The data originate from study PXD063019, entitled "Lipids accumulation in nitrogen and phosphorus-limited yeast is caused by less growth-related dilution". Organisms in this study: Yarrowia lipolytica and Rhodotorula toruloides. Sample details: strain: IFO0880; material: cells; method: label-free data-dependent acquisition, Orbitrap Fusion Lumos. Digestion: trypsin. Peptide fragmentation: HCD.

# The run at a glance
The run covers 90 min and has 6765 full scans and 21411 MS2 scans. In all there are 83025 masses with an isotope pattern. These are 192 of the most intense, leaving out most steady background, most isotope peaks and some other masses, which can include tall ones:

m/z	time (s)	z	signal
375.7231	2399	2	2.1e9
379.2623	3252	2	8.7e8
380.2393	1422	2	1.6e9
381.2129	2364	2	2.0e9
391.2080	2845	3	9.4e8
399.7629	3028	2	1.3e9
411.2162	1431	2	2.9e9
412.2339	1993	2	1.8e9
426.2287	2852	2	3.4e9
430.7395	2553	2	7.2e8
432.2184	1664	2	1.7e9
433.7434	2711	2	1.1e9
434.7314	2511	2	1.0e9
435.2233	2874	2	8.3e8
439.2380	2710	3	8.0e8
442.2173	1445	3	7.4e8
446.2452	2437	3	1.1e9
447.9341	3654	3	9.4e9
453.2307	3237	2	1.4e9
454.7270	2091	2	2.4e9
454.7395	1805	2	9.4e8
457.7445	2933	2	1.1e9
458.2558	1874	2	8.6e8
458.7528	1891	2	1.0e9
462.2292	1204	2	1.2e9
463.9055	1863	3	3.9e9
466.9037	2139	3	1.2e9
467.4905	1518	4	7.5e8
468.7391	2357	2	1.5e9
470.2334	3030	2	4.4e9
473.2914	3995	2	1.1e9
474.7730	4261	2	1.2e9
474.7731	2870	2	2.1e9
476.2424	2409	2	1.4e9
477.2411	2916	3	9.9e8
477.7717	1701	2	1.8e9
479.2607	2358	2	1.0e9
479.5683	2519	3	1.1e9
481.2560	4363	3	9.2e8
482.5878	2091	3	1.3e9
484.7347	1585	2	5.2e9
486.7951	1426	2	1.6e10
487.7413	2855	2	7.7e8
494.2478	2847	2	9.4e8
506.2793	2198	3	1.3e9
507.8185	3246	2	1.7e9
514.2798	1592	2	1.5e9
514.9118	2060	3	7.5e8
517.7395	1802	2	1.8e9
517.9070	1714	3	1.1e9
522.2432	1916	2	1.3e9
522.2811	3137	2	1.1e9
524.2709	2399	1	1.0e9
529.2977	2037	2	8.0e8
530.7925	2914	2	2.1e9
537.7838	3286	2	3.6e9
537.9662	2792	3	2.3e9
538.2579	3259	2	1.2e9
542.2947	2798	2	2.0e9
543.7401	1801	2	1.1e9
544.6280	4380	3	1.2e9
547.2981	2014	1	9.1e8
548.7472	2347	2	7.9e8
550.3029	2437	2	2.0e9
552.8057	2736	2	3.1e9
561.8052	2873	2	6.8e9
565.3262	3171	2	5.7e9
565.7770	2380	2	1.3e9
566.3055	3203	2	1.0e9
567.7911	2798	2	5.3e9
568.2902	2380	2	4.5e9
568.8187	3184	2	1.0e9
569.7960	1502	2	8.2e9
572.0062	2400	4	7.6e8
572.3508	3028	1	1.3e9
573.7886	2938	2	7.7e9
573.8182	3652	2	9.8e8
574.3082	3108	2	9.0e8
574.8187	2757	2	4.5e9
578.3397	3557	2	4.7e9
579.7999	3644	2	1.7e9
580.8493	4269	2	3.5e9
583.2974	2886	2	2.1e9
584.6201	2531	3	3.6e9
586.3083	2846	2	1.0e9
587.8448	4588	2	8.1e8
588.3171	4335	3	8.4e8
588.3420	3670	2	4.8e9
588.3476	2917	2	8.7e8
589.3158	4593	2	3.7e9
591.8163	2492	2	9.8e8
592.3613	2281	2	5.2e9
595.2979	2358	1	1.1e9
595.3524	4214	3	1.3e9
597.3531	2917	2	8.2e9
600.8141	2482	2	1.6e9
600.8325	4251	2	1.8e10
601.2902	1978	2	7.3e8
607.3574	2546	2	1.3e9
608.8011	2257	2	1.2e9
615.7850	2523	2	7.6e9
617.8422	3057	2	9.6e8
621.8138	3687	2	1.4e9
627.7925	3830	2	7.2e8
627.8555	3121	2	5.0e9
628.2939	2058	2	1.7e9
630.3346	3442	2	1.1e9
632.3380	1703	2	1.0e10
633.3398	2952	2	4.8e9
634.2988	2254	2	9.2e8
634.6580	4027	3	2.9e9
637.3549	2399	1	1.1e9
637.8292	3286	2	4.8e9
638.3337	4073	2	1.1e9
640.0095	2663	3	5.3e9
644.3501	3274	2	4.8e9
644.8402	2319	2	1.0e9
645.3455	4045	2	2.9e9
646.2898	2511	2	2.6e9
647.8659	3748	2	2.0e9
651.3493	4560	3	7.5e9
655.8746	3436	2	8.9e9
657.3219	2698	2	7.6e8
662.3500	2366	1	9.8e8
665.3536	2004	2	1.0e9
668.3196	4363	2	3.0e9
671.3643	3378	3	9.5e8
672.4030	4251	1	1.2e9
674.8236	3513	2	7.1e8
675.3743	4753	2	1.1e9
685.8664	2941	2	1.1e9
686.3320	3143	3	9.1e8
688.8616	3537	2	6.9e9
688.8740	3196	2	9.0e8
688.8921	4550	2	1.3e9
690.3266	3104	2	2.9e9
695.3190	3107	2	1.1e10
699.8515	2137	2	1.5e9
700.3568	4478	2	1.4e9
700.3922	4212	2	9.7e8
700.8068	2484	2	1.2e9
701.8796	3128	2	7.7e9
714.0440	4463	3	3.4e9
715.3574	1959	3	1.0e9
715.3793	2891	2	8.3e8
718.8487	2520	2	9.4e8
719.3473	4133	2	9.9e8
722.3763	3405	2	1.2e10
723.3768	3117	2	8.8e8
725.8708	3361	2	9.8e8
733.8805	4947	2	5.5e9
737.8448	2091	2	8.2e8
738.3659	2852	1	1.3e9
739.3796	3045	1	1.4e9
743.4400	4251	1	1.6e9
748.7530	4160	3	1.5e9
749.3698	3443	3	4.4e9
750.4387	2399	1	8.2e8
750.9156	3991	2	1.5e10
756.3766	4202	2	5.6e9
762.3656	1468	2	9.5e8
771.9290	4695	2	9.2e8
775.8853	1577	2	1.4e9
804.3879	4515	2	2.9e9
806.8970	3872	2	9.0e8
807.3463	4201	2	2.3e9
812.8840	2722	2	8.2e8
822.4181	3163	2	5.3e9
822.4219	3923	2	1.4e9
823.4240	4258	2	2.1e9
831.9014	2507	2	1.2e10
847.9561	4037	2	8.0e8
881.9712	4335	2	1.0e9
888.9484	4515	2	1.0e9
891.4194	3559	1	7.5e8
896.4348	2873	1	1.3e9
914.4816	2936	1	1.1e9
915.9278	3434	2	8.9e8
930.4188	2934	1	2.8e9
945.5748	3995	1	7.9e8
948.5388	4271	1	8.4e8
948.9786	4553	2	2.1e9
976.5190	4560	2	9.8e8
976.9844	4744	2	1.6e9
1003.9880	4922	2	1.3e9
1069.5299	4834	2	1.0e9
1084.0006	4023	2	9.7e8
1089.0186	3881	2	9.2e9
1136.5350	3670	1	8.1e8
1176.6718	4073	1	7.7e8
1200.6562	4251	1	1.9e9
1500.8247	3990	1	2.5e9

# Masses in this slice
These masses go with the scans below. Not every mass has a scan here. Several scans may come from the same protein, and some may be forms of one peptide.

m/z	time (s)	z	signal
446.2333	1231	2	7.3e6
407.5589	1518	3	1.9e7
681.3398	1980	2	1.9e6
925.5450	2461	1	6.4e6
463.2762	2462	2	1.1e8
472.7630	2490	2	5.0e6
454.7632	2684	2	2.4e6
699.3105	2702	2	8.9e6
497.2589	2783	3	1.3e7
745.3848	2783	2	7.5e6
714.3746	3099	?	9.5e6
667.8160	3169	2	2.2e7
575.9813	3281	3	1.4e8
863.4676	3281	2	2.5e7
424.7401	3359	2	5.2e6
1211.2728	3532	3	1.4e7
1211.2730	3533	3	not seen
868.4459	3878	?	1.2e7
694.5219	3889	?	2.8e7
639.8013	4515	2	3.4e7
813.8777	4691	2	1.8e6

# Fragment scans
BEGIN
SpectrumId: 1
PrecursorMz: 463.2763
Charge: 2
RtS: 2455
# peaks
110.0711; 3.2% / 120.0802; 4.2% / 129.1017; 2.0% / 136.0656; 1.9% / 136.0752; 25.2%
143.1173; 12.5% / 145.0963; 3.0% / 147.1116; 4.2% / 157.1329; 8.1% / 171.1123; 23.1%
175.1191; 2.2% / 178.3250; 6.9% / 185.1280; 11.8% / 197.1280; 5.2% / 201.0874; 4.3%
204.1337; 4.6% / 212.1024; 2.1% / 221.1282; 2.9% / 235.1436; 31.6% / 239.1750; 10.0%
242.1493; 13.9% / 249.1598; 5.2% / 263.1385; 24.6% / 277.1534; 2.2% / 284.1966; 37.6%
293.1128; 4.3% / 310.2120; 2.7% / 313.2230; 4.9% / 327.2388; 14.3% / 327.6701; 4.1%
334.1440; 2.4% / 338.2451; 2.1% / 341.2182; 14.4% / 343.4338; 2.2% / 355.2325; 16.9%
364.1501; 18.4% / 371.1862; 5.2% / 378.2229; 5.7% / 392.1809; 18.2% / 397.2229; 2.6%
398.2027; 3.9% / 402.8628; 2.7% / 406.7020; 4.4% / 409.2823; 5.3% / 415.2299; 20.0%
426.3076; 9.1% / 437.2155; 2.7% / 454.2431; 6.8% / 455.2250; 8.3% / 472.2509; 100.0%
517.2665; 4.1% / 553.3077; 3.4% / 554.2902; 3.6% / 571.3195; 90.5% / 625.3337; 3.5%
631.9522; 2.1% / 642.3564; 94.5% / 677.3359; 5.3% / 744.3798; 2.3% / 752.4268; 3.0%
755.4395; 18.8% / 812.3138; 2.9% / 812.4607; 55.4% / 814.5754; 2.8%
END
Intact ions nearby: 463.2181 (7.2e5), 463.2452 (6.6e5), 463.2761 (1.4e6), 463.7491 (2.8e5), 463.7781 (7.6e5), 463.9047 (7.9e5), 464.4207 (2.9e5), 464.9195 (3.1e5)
Shortlist:
1. LGLAVGPNGK [0.99]
Annotation: 129.1017 y1-H2O, 143.1173 a2, 147.1116 y1, 157.1329 int(LA-CO), 171.1123 b2, 185.1280 int(LA), 204.1337 y2, 212.1024 int(PN), 242.1493 int(GLA), 284.1966 b3, 327.2388 a4, 341.2182 int(GLAV), 355.2325 b4, 378.2229 y8++, 398.2027 y4-NH3, 415.2299 y4, 455.2250 y5-NH3, 472.2509 y5, 554.2902 y6-NH3, 571.3195 y6, 625.3337 y7-NH3, 642.3564 y7, 755.4395 y8, 812.4607 y9

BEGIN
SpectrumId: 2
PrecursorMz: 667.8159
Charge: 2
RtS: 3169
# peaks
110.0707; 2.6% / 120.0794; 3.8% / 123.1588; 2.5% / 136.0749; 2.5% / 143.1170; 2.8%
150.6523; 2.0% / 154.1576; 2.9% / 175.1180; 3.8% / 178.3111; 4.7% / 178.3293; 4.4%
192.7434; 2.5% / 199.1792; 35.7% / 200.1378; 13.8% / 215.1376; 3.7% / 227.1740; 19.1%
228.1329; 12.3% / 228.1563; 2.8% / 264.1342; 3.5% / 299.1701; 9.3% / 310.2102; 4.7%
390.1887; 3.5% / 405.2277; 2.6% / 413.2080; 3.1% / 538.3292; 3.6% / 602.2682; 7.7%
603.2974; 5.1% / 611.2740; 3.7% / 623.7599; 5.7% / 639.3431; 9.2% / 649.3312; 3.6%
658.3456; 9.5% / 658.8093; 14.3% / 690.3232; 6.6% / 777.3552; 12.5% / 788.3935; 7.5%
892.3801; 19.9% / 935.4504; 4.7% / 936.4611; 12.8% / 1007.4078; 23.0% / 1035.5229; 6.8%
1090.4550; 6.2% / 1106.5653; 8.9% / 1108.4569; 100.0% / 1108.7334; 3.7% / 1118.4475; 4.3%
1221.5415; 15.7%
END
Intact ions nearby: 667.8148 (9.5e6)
Shortlist:
1. ILTDDSSSLC(+125.05)R [0.99]
Annotation: 175.1180 y1, 199.1792 a2, 215.1376 int(LT), 227.1740 b2, 310.2102 b3-H2O, 602.2682 y10-H2O++, 603.2974 y4, 611.2740 y10++, 658.8093 precursor-H2O++, 690.3232 y5, 777.3552 y6, 892.3801 y7, 1007.4078 y8, 1090.4550 y9-H2O, 1108.4569 y9, 1221.5415 y10

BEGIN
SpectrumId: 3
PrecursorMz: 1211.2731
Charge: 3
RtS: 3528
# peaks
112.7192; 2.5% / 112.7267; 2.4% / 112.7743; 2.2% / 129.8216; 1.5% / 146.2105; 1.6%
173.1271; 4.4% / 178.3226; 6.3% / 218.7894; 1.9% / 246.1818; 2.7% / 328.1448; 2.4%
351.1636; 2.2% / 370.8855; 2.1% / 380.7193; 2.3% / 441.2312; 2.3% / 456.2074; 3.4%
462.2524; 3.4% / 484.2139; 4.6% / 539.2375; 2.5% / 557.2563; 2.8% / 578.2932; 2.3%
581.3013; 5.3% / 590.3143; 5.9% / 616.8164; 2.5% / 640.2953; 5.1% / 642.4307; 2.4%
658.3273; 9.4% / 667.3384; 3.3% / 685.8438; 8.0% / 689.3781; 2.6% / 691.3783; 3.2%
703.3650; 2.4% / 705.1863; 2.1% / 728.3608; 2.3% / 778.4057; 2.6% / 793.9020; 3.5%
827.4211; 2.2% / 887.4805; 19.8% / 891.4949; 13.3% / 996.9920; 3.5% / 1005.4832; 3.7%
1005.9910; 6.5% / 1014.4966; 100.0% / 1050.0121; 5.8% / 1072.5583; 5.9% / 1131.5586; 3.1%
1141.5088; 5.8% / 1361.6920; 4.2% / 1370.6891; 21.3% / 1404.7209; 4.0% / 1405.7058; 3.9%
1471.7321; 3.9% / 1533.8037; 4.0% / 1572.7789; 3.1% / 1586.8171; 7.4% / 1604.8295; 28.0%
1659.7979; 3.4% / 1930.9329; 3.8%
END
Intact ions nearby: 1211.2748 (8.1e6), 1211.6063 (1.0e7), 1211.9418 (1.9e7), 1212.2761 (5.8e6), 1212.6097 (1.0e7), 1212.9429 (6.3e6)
Shortlist:
1. SIPTELHLPSSAQATAPPSSSTTPNSGQPTVQSEVK [0.90]
Annotation: 173.1271 a2, 246.1818 y2, 441.2312 int(IPTE), 456.2074 int(PPSSS), 462.2524 y4, 484.2139 int(PNSGQ), 557.2563 int(PPSSST), 578.2932 int(PTELH), 590.3143 y5, 685.8438 y13++, 689.3781 y6, 691.3783 int(PTELHL), 778.4057 b7, 793.9020 b16-H2O++, 887.4805 y8, 891.4949 b8, 1005.4832 y20-H2O++, 1005.9910 y20-NH3++, 1014.4966 y20++, 1050.0121 y21++, 1072.5583 y10, 1131.5586 b23++, 1361.6920 b13, 1370.6891 y13, 1471.7321 y14, 1533.8037 b15, 1572.7789 y15, 1586.8171 b16-H2O, 1604.8295 b16, 1659.7979 y16, 1930.9329 y19

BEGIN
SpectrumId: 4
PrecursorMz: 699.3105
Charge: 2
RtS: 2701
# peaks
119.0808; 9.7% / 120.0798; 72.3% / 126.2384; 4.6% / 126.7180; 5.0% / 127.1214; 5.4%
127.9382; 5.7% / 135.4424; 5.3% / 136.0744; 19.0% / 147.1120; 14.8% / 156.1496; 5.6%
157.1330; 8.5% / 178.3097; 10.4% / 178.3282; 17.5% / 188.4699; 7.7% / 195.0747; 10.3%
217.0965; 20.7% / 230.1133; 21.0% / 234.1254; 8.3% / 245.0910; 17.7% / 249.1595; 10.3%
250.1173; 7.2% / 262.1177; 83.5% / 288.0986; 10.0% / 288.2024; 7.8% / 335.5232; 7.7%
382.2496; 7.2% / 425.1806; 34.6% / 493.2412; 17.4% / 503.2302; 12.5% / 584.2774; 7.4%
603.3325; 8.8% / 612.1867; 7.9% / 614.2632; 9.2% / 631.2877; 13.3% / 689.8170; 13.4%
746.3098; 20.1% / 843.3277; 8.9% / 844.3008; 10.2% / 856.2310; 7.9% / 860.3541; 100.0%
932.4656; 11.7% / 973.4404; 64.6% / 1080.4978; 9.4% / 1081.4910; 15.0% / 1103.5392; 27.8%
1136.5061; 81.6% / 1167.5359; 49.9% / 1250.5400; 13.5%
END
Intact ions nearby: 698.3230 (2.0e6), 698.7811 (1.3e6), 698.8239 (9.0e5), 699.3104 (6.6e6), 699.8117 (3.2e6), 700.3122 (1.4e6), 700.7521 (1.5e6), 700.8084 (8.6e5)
Shortlist:
1. FNYINDQC(+125.05)QK [0.99]
Annotation: 120.0798 immonium F, 136.0744 immonium Y, 147.1120 y1, 234.1254 a2, 245.0910 b2-NH3, 262.1177 b2, 425.1806 b3, 503.2302 y3, 614.2632 y4-NH3, 631.2877 y4, 746.3098 y5, 843.3277 y6-NH3, 860.3541 y6, 973.4404 y7, 1136.5061 y8, 1250.5400 y9

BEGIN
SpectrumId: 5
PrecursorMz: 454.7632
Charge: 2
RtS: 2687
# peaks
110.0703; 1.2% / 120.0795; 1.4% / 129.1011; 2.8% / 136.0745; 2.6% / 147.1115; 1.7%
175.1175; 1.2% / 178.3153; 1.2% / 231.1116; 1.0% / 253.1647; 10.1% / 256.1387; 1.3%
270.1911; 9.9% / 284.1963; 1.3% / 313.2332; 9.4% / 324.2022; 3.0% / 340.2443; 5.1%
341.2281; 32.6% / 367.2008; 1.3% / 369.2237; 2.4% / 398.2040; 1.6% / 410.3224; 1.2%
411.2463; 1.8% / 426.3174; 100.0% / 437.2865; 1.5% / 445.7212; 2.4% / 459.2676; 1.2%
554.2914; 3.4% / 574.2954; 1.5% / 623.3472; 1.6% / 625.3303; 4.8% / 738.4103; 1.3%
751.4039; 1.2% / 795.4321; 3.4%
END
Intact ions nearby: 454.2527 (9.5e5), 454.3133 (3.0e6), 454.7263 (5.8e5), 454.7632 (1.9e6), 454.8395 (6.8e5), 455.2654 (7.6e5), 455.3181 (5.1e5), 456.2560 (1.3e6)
Shortlist:
1. LGLAVGPN(-17.03)GK [0.40]
2. other [0.60]
Annotation: 129.1011 y1-H2O, 147.1115 y1, 284.1963 b3, 398.2040 y4, 554.2914 y6, 625.3303 y7, 738.4103 y8, 795.4321 y9

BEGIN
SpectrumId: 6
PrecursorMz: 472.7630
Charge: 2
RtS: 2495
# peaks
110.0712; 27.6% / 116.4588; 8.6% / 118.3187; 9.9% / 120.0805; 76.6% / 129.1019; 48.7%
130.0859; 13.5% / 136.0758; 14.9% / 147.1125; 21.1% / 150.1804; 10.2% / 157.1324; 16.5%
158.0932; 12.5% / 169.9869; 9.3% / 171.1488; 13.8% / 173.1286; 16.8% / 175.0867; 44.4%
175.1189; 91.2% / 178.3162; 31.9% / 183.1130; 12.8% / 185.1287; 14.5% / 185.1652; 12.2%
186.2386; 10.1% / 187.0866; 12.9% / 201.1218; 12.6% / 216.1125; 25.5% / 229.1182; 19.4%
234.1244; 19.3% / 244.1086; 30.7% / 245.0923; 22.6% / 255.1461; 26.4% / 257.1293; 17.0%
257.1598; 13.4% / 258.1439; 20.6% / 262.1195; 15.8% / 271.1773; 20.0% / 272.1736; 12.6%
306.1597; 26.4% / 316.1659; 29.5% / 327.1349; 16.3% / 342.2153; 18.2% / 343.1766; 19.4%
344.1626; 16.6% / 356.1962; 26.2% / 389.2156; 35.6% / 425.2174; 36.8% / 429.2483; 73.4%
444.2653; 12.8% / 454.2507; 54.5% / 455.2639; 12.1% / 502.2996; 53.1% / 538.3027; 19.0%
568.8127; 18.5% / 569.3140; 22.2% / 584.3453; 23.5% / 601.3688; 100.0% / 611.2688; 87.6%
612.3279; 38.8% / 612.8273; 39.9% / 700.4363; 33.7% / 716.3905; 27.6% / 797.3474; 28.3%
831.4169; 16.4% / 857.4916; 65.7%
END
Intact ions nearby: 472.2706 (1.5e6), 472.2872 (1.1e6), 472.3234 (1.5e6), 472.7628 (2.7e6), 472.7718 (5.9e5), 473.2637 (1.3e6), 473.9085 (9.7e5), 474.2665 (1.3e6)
Shortlist: not identified

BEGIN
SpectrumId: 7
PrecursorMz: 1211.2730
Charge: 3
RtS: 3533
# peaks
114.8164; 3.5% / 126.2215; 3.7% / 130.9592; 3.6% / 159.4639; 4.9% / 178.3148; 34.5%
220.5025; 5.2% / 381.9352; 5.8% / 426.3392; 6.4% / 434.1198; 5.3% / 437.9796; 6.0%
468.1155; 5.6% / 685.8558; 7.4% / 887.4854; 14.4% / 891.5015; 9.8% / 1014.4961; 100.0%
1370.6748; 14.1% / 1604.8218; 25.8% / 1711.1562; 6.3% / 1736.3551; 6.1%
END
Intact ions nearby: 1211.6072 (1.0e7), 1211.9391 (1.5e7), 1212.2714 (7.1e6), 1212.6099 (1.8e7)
The same precursor as scan 3 and at about the same time. Shared peaks include scan 3's b8, b16, y8, y13, y13++ and y20++.
Shortlist:
1. SIPTELHLPSSAQATAPPSSSTTPNSGQPTVQSEVK [0.60]
2. other [0.40]
Annotation: 685.8558 y13++, 887.4854 y8, 891.5015 b8, 1014.4961 y20++, 1370.6748 y13, 1604.8218 b16

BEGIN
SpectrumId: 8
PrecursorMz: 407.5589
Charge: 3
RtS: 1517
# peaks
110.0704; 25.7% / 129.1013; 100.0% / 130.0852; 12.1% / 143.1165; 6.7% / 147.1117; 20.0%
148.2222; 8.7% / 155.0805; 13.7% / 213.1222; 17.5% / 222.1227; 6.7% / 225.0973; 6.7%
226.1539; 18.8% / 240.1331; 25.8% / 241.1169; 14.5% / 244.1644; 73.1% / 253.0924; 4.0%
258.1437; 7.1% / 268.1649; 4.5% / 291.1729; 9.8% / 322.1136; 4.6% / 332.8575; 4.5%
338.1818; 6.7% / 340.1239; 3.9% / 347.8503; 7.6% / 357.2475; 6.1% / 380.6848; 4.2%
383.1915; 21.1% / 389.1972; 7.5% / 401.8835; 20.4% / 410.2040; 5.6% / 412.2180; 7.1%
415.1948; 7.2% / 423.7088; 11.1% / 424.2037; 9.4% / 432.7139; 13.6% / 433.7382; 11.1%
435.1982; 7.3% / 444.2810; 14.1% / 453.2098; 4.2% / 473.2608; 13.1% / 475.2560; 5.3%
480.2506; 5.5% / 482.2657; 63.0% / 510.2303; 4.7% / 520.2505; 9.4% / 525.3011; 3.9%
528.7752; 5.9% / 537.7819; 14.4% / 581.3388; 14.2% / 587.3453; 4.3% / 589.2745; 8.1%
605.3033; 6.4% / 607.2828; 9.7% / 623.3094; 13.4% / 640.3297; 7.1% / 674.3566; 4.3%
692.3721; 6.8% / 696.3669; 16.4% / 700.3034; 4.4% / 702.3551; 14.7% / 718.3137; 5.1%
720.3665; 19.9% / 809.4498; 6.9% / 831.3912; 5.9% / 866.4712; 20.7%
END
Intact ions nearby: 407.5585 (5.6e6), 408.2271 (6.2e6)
Shortlist:
1. KEPGIDHSLPK [0.99]
Annotation: 110.0704 immonium H, 129.1013 y1-H2O, 130.0852 y1-NH3, 147.1117 y1, 155.0805 int(PG), 225.0973 int(HS), 226.1539 y2-H2O, 240.1331 b2-H2O, 241.1169 b2-NH3, 244.1644 y2, 253.0924 int(DH), 258.1437 b2, 268.1649 int(PGI), 291.1729 y5++, 322.1136 int(DHS-H2O), 338.1818 int(HSL), 340.1239 int(DHS), 357.2475 y3, 380.6848 b7-NH3++, 383.1915 int(PGID), 389.1972 b7++, 401.8835 precursor-NH3+++, 412.2180 b4, 423.7088 b8-H2O++, 424.2037 b8-NH3++, 432.7139 b8++, 433.7382 y8++, 444.2810 y4, 453.2098 int(IDHS), 473.2608 y9-H2O++, 480.2506 b9-H2O++, 482.2657 y9++, 520.2505 int(PGIDH), 525.3011 b5, 528.7752 b10-H2O++, 537.7819 b10++, 581.3388 y5, 607.2828 int(PGIDHS), 640.3297 b6, 696.3669 y6, 809.4498 y7, 866.4712 y8

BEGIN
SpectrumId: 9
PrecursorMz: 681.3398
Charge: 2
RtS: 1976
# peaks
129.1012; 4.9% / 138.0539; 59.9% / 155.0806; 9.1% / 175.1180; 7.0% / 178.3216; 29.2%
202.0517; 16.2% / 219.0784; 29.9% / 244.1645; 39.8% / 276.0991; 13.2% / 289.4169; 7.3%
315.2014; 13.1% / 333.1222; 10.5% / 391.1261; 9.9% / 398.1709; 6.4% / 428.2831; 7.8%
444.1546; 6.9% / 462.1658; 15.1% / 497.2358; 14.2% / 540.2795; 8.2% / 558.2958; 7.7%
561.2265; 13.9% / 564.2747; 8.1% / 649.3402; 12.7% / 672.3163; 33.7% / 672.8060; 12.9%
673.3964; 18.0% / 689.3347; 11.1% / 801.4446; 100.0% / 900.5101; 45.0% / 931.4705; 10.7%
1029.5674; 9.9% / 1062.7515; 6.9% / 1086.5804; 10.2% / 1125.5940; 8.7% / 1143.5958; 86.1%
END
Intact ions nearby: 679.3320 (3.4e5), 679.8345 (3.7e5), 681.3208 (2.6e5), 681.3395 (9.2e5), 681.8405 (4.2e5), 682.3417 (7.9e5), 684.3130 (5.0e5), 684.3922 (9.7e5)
Shortlist:
1. AM(+15.99)GGEVGASSALAPK [0.99]
Annotation: 129.1012 y1-H2O, 155.0806 b2-CH4SO, 219.0784 b2, 244.1645 y2, 276.0991 b3, 315.2014 y3, 333.1222 b4, 391.1261 int(M(+15.99)GGE), 428.2831 y4, 444.1546 b5-H2O, 462.1658 b5, 497.2358 b6-CH4SO, 561.2265 b6, 649.3402 precursor-CH4SO++, 673.3964 y7, 801.4446 y9, 900.5101 y10, 1029.5674 y11, 1086.5804 y12, 1125.5940 y13-H2O, 1143.5958 y13

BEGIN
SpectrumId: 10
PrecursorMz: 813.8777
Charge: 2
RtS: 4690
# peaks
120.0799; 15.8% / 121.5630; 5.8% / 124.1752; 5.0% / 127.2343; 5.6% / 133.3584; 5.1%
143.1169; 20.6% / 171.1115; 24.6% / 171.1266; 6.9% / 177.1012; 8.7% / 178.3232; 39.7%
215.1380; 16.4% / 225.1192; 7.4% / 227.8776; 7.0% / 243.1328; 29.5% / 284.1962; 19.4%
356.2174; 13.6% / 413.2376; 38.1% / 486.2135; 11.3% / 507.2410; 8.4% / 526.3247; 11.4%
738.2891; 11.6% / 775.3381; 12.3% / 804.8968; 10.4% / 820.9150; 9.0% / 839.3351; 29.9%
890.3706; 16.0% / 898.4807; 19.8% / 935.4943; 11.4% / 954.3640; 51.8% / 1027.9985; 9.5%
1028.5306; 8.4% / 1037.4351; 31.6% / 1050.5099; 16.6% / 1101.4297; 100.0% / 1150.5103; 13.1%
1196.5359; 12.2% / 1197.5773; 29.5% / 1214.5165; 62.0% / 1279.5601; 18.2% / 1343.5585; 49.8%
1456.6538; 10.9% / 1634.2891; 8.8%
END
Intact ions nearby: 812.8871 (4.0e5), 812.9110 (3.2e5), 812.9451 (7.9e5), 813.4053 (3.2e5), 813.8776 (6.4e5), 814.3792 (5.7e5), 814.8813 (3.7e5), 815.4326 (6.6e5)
Shortlist:
1. AVIELFDTC(+125.05)M(+15.99)TSR [0.99]
Annotation: 120.0799 immonium F, 143.1169 a2, 171.1115 b2, 215.1380 int(IE-CO), 243.1328 int(IE), 284.1962 b3, 356.2174 int(IEL), 413.2376 b4, 526.3247 b5, 738.2891 y5, 775.3381 y6-CH4SO, 839.3351 y6, 890.3706 y7-CH4SO, 954.3640 y7, 1037.4351 y8-CH4SO, 1101.4297 y8, 1150.5103 y9-CH4SO, 1214.5165 y9, 1279.5601 y10-CH4SO, 1343.5585 y10, 1456.6538 y11

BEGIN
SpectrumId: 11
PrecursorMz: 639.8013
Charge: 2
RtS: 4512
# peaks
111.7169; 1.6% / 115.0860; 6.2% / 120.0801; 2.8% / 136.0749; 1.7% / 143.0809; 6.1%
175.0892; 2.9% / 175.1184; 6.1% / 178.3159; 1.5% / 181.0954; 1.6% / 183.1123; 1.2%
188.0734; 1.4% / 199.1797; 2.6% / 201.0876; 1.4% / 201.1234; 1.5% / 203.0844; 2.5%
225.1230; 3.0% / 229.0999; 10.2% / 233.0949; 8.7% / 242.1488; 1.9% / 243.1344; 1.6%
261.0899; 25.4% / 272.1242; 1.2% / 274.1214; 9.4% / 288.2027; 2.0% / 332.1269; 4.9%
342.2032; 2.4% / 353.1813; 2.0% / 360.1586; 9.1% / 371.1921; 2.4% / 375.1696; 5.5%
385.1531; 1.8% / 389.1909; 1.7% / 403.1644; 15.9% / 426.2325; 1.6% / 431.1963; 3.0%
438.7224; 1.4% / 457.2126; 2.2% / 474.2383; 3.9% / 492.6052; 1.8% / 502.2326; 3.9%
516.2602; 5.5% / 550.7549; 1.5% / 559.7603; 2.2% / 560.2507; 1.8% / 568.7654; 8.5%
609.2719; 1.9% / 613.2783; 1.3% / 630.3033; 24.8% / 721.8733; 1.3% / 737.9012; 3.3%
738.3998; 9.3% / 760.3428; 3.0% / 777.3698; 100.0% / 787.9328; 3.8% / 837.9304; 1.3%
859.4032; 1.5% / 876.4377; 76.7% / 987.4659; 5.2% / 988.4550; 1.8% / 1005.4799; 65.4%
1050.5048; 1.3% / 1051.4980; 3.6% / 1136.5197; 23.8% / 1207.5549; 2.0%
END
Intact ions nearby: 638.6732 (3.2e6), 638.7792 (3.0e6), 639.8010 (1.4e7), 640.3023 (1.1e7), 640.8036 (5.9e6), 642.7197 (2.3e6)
Shortlist:
1. AAMEVFNC(+125.05)LR [0.99]
Annotation: 115.0860 a2, 120.0801 immonium F, 143.0809 b2, 175.0892 int(AM-CO), 175.1184 y1, 203.0844 int(AM), 233.0949 int(ME-CO), 261.0899 int(ME), 274.1214 b3, 288.2027 y2, 332.1269 int(AME), 360.1586 int(MEV), 375.1696 a4, 385.1531 b4-H2O, 389.1909 y5++, 403.1644 b4, 431.1963 int(AMEV), 438.7224 y6++, 474.2383 a5, 502.2326 b5, 516.2602 y3, 559.7603 y8-H2O++, 560.2507 y8-NH3++, 568.7654 y8++, 613.2783 y4-NH3, 630.3033 y4, 760.3428 y5-NH3, 777.3698 y5, 859.4032 y6-NH3, 876.4377 y6, 987.4659 y7-H2O, 988.4550 y7-NH3, 1005.4799 y7, 1136.5197 y8, 1207.5549 y9

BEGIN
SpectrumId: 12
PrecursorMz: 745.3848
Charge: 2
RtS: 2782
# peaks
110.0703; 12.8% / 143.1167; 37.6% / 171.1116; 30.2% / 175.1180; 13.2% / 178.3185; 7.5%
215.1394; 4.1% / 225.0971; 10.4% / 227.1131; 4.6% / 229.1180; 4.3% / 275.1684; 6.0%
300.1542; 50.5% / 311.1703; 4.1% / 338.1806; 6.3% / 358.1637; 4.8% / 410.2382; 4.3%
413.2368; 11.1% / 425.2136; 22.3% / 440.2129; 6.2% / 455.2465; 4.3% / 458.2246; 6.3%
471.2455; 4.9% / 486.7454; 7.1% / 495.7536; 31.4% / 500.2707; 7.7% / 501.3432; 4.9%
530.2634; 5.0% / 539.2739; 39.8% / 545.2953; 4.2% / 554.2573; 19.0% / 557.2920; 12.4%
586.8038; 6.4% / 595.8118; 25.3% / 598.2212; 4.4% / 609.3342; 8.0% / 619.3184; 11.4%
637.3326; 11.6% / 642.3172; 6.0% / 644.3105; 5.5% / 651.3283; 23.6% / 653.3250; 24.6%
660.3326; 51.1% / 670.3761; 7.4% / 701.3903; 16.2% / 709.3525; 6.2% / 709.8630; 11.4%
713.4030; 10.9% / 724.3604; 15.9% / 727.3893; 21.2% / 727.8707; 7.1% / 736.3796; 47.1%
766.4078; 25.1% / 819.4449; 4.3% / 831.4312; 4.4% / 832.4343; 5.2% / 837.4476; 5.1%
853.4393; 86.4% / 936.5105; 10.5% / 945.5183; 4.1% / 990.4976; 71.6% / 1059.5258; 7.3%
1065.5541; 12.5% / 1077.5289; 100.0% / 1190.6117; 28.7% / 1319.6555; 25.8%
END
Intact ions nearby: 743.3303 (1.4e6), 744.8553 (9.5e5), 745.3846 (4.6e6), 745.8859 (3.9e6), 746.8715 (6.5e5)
Shortlist:
1. AVELSHSLVESYR [0.99]
Annotation: 110.0703 immonium H, 143.1167 a2, 171.1116 b2, 175.1180 y1, 225.0971 int(SH), 229.1180 int(VE), 300.1542 b3, 338.1806 y2, 413.2368 b4, 425.2136 y3, 486.7454 y8-H2O++, 495.7536 y8++, 500.2707 b5, 530.2634 y9-H2O++, 539.2739 y9++, 554.2573 y4, 586.8038 y10-H2O++, 595.8118 y10++, 609.3342 a6, 619.3184 b6-H2O, 637.3326 b6, 651.3283 y11-H2O++, 653.3250 y5, 660.3326 y11++, 709.8630 y12++, 724.3604 b7, 736.3796 precursor-H2O++, 766.4078 y6, 819.4449 b8-H2O, 837.4476 b8, 853.4393 y7, 936.5105 b9, 990.4976 y8, 1059.5258 y9-H2O, 1065.5541 b10, 1077.5289 y9, 1190.6117 y10, 1319.6555 y11

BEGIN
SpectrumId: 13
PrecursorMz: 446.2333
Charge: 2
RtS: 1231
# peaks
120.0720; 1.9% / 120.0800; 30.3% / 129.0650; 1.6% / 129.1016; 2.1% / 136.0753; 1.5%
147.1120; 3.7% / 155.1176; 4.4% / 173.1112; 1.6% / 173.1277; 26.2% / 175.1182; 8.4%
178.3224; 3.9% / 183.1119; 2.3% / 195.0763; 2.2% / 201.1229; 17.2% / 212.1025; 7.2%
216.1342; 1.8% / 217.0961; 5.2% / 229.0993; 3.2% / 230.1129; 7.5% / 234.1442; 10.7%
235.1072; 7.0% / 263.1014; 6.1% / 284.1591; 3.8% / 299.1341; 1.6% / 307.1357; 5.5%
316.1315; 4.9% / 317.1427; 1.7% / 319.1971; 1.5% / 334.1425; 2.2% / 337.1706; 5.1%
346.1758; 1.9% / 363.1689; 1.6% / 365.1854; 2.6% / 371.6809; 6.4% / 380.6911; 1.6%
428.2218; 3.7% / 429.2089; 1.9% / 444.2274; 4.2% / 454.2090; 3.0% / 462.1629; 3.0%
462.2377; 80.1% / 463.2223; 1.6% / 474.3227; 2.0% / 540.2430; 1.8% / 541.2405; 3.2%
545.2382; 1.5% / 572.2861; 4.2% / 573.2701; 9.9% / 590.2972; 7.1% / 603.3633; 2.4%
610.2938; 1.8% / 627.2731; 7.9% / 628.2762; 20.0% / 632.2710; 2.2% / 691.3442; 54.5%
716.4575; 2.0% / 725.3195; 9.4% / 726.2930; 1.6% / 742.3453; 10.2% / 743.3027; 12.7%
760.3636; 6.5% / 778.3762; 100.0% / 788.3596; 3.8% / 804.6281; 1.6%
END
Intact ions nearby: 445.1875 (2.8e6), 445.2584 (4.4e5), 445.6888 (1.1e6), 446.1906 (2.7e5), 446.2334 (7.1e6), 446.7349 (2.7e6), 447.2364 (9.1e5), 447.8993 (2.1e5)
Shortlist: none found

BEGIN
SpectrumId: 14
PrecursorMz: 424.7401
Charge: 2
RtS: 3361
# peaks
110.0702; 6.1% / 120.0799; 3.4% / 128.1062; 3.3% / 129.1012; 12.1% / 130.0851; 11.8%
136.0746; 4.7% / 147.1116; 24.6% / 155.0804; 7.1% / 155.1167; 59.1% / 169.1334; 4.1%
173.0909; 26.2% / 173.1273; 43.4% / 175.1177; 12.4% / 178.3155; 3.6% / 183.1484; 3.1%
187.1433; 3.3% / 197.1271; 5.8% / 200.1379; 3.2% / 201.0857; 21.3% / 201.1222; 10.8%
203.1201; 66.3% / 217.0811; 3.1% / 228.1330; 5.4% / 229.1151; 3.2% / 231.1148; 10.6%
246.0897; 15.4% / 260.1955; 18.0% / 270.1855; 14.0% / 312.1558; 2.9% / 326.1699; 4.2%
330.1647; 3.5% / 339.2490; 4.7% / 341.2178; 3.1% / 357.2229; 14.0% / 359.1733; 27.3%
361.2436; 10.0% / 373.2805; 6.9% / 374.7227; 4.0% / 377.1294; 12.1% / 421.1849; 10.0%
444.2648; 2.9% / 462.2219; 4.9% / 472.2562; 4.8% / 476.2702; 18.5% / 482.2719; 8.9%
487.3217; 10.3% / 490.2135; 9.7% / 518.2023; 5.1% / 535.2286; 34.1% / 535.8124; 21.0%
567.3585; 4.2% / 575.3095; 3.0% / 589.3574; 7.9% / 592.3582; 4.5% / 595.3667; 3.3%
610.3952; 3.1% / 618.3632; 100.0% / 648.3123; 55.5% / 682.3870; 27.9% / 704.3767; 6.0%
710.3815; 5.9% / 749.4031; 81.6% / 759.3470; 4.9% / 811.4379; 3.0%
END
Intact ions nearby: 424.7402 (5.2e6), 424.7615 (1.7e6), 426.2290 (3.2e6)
Shortlist:
1. VMMNILK [0.65]
2. VMMNLLK [0.30]
These differ only by I and L, which have the same mass.
Annotation (best match): 129.1012 y1-H2O, 130.0851 y1-NH3, 147.1116 y1, 203.1201 a2, 231.1148 b2, 260.1955 y2, 341.2178 int(NIL), 359.1733 int(MNI), 373.2805 y3, 377.1294 int(MMN), 472.2562 int(MNIL), 487.3217 y4, 490.2135 int(MMNI), 618.3632 y5, 749.4031 y6

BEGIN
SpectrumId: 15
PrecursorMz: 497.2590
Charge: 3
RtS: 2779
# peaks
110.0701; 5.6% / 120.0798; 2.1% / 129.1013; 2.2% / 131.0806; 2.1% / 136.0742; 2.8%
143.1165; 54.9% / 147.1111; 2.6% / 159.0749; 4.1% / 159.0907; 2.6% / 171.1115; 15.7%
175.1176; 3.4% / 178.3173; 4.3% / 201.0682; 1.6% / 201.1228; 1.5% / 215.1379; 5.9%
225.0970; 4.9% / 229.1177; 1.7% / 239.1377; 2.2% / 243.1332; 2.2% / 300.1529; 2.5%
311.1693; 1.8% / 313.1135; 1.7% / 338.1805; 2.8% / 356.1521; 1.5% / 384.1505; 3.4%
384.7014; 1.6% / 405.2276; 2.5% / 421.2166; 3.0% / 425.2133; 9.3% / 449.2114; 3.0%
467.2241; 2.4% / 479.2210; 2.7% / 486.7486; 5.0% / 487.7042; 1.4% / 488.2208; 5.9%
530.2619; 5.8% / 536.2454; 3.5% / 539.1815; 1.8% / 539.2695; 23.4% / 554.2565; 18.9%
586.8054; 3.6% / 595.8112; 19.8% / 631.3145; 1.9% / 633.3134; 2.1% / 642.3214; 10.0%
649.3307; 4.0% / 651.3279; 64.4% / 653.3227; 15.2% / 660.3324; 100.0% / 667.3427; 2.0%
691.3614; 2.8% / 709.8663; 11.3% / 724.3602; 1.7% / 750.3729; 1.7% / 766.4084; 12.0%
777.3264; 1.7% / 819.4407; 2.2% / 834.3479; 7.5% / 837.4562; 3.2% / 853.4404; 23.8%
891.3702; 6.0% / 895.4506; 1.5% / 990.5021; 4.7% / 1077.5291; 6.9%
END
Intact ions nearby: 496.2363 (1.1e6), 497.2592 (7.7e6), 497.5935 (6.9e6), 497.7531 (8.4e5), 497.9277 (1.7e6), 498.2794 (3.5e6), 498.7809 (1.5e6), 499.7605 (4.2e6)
Same neutral mass as scan 12, in a different charge state and at about the same time. Shared peaks include scan 12's y6, y7, y8, y9, y9++, y10++, y11++ and y12++.
Shortlist:
1. AVELSHSLVESYR [0.99]
Annotation: 110.0701 immonium H, 136.0742 immonium Y, 143.1165 a2, 171.1115 b2, 175.1176 y1, 201.1228 int(LS), 215.1379 int(EL-CO), 225.0970 int(SH), 229.1177 int(VE), 243.1332 int(EL), 300.1529 b3, 338.1805 y2, 425.2133 y3, 467.2241 int(ELSH), 486.7486 y8-H2O++, 530.2619 y9-H2O++, 536.2454 y4-H2O, 539.2695 y9++, 554.2565 y4, 586.8054 y10-H2O++, 595.8112 y10++, 649.3307 b12-H2O++, 651.3279 y11-H2O++, 653.3227 y5, 660.3324 y11++, 709.8663 y12++, 724.3602 b7, 766.4084 y6, 819.4407 b8-H2O, 853.4404 y7, 990.5021 y8, 1077.5291 y9

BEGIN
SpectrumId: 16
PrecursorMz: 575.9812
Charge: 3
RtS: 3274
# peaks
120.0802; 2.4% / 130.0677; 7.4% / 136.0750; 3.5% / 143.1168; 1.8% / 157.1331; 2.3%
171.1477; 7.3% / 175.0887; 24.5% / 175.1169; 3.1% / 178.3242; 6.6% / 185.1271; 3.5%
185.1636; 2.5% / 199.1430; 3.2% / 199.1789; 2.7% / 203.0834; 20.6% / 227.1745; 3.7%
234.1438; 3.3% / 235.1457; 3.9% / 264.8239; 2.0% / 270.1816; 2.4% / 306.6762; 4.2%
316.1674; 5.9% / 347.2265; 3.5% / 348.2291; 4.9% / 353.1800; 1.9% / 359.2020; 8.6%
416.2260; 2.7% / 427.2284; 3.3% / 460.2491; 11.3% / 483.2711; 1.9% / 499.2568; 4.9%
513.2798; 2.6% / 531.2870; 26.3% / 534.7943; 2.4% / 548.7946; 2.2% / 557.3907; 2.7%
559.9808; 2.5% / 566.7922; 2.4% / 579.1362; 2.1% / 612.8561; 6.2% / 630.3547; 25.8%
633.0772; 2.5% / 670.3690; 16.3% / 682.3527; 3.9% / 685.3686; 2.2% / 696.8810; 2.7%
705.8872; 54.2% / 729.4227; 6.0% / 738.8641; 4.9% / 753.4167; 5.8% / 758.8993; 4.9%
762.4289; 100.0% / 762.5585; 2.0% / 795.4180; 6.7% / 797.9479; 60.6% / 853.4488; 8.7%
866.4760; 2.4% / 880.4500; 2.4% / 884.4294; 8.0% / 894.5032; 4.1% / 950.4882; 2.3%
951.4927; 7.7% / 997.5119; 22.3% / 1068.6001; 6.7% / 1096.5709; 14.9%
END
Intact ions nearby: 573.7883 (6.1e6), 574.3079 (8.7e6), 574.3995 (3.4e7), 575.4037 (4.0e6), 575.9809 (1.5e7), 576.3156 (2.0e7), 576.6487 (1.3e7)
Shortlist:
1. MALADRPEIVVATPSR [0.99]
Annotation: 157.1331 int(AL-CO), 171.1477 int(VV-CO), 175.0887 a2, 175.1169 y1, 185.1271 int(AL), 199.1430 int(VV), 203.0834 b2, 270.1816 int(VVA), 306.6762 y6-H2O++, 316.1674 b3, 359.2020 y3, 460.2491 y4, 499.2568 b9++, 513.2798 y5-H2O, 531.2870 y5, 548.7946 b10++, 612.8561 y11++, 630.3547 y6, 670.3690 y12++, 696.8810 y13-H2O++, 705.8872 y13++, 729.4227 y7, 753.4167 y14-H2O++, 762.4289 y14++, 797.9479 y15++, 884.4294 b8, 997.5119 b9, 1068.6001 y10, 1096.5709 b10

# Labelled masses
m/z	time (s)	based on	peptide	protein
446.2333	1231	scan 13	unknown	-
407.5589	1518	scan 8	KEPGIDHSLPK	C2 domain protein (A0A2T0AG04)
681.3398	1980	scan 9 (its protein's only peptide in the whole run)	AM(+15.99)GGEVGASSALAPK	Zn(2)-C6 fungal-type domain-containing protein (A0A371BY87) (rests on one peptide)
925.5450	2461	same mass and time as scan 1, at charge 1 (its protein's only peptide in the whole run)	LGLAVGPNGK	BY PROTMAP: gi|472581179|gb|EMS18928.1| signal sequence receptor alpha chain [Rhodosporidium toruloides NP11] gi|647402825|emb|CDR49026.1| RHTO0S22e01552g1_1 [Rhodosporidium toruloides] (A0A0K3CMZ9) (rests on one peptide)
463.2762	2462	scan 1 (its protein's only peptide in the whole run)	LGLAVGPNGK	BY PROTMAP: gi|472581179|gb|EMS18928.1| signal sequence receptor alpha chain [Rhodosporidium toruloides NP11] gi|647402825|emb|CDR49026.1| RHTO0S22e01552g1_1 [Rhodosporidium toruloides] (A0A0K3CMZ9) (rests on one peptide)
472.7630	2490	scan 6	unknown	-
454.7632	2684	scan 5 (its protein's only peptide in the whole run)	LGLAVGPN(-17.03)GK (only a guess)	BY PROTMAP: gi|472581179|gb|EMS18928.1| signal sequence receptor alpha chain [Rhodosporidium toruloides NP11] gi|647402825|emb|CDR49026.1| RHTO0S22e01552g1_1 [Rhodosporidium toruloides] (A0A0K3CMZ9), if the peptide is right (rests on one peptide)
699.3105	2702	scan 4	FNYINDQC(+125.05)QK	C2 domain protein (A0A2T0AG04)
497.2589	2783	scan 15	AVELSHSLVESYR	RHTO0S03e05864g1_1 (A0A061AM36)
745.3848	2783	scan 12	AVELSHSLVESYR	RHTO0S03e05864g1_1 (A0A061AM36)
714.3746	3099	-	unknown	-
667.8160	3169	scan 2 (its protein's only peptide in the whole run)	ILTDDSSSLC(+125.05)R	ornithine decarboxylase (A0A061BDG6) (rests on one peptide)
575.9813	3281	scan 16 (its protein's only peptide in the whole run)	MALADRPEIVVATPSR	glutamate-5-semialdehyde dehydrogenase (A0A511KHQ6) (rests on one peptide)
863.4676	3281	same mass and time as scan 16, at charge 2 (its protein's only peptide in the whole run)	MALADRPEIVVATPSR	glutamate-5-semialdehyde dehydrogenase (A0A511KHQ6) (rests on one peptide)
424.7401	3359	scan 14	VMMNILK (I or L uncertain)	RHTO0S03e05864g1_1 (A0A061AM36)
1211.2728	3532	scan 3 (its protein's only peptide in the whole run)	SIPTELHLPSSAQATAPPSSSTTPNSGQPTVQSEVK	BY PROTMAP: gi|472586809|gb|EMS24328.1| 26S proteasome non-atpase regulatory subunit 9 [Rhodosporidium toruloides NP11] gi|647398222|emb|CDR41918.1| RHTO0S06e07800g1_1 [Rhodosporidium toruloides] (A0A0K3CCA0) (rests on one peptide)
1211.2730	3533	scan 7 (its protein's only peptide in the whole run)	SIPTELHLPSSAQATAPPSSSTTPNSGQPTVQSEVK (uncertain)	BY PROTMAP: gi|472586809|gb|EMS24328.1| 26S proteasome non-atpase regulatory subunit 9 [Rhodosporidium toruloides NP11] gi|647398222|emb|CDR41918.1| RHTO0S06e07800g1_1 [Rhodosporidium toruloides] (A0A0K3CCA0), if the peptide is right (rests on one peptide)
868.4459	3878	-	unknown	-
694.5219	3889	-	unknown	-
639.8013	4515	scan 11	AAMEVFNC(+125.05)LR	RHTO0S03e05864g1_1 (A0A061AM36)
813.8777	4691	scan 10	AVIELFDTC(+125.05)M(+15.99)TSR	RHTO0S03e05864g1_1 (A0A061AM36)

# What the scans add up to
- Scans 4 and 8: 2 peptides of C2 domain protein (AAT19DRAFT_12359, A0A2T0AG04). These scans cover residues 697-707 and 1020-1029 of its 1156 residues.
- Scans 10, 11, 12, 14 and 15: 4 peptides of RHTO0S03e05864g1_1 (RHTO0S_03e05864g, A0A061AM36). These scans cover residues 170-179, 613-625, 652-658 and 764-776 of its 1078 residues.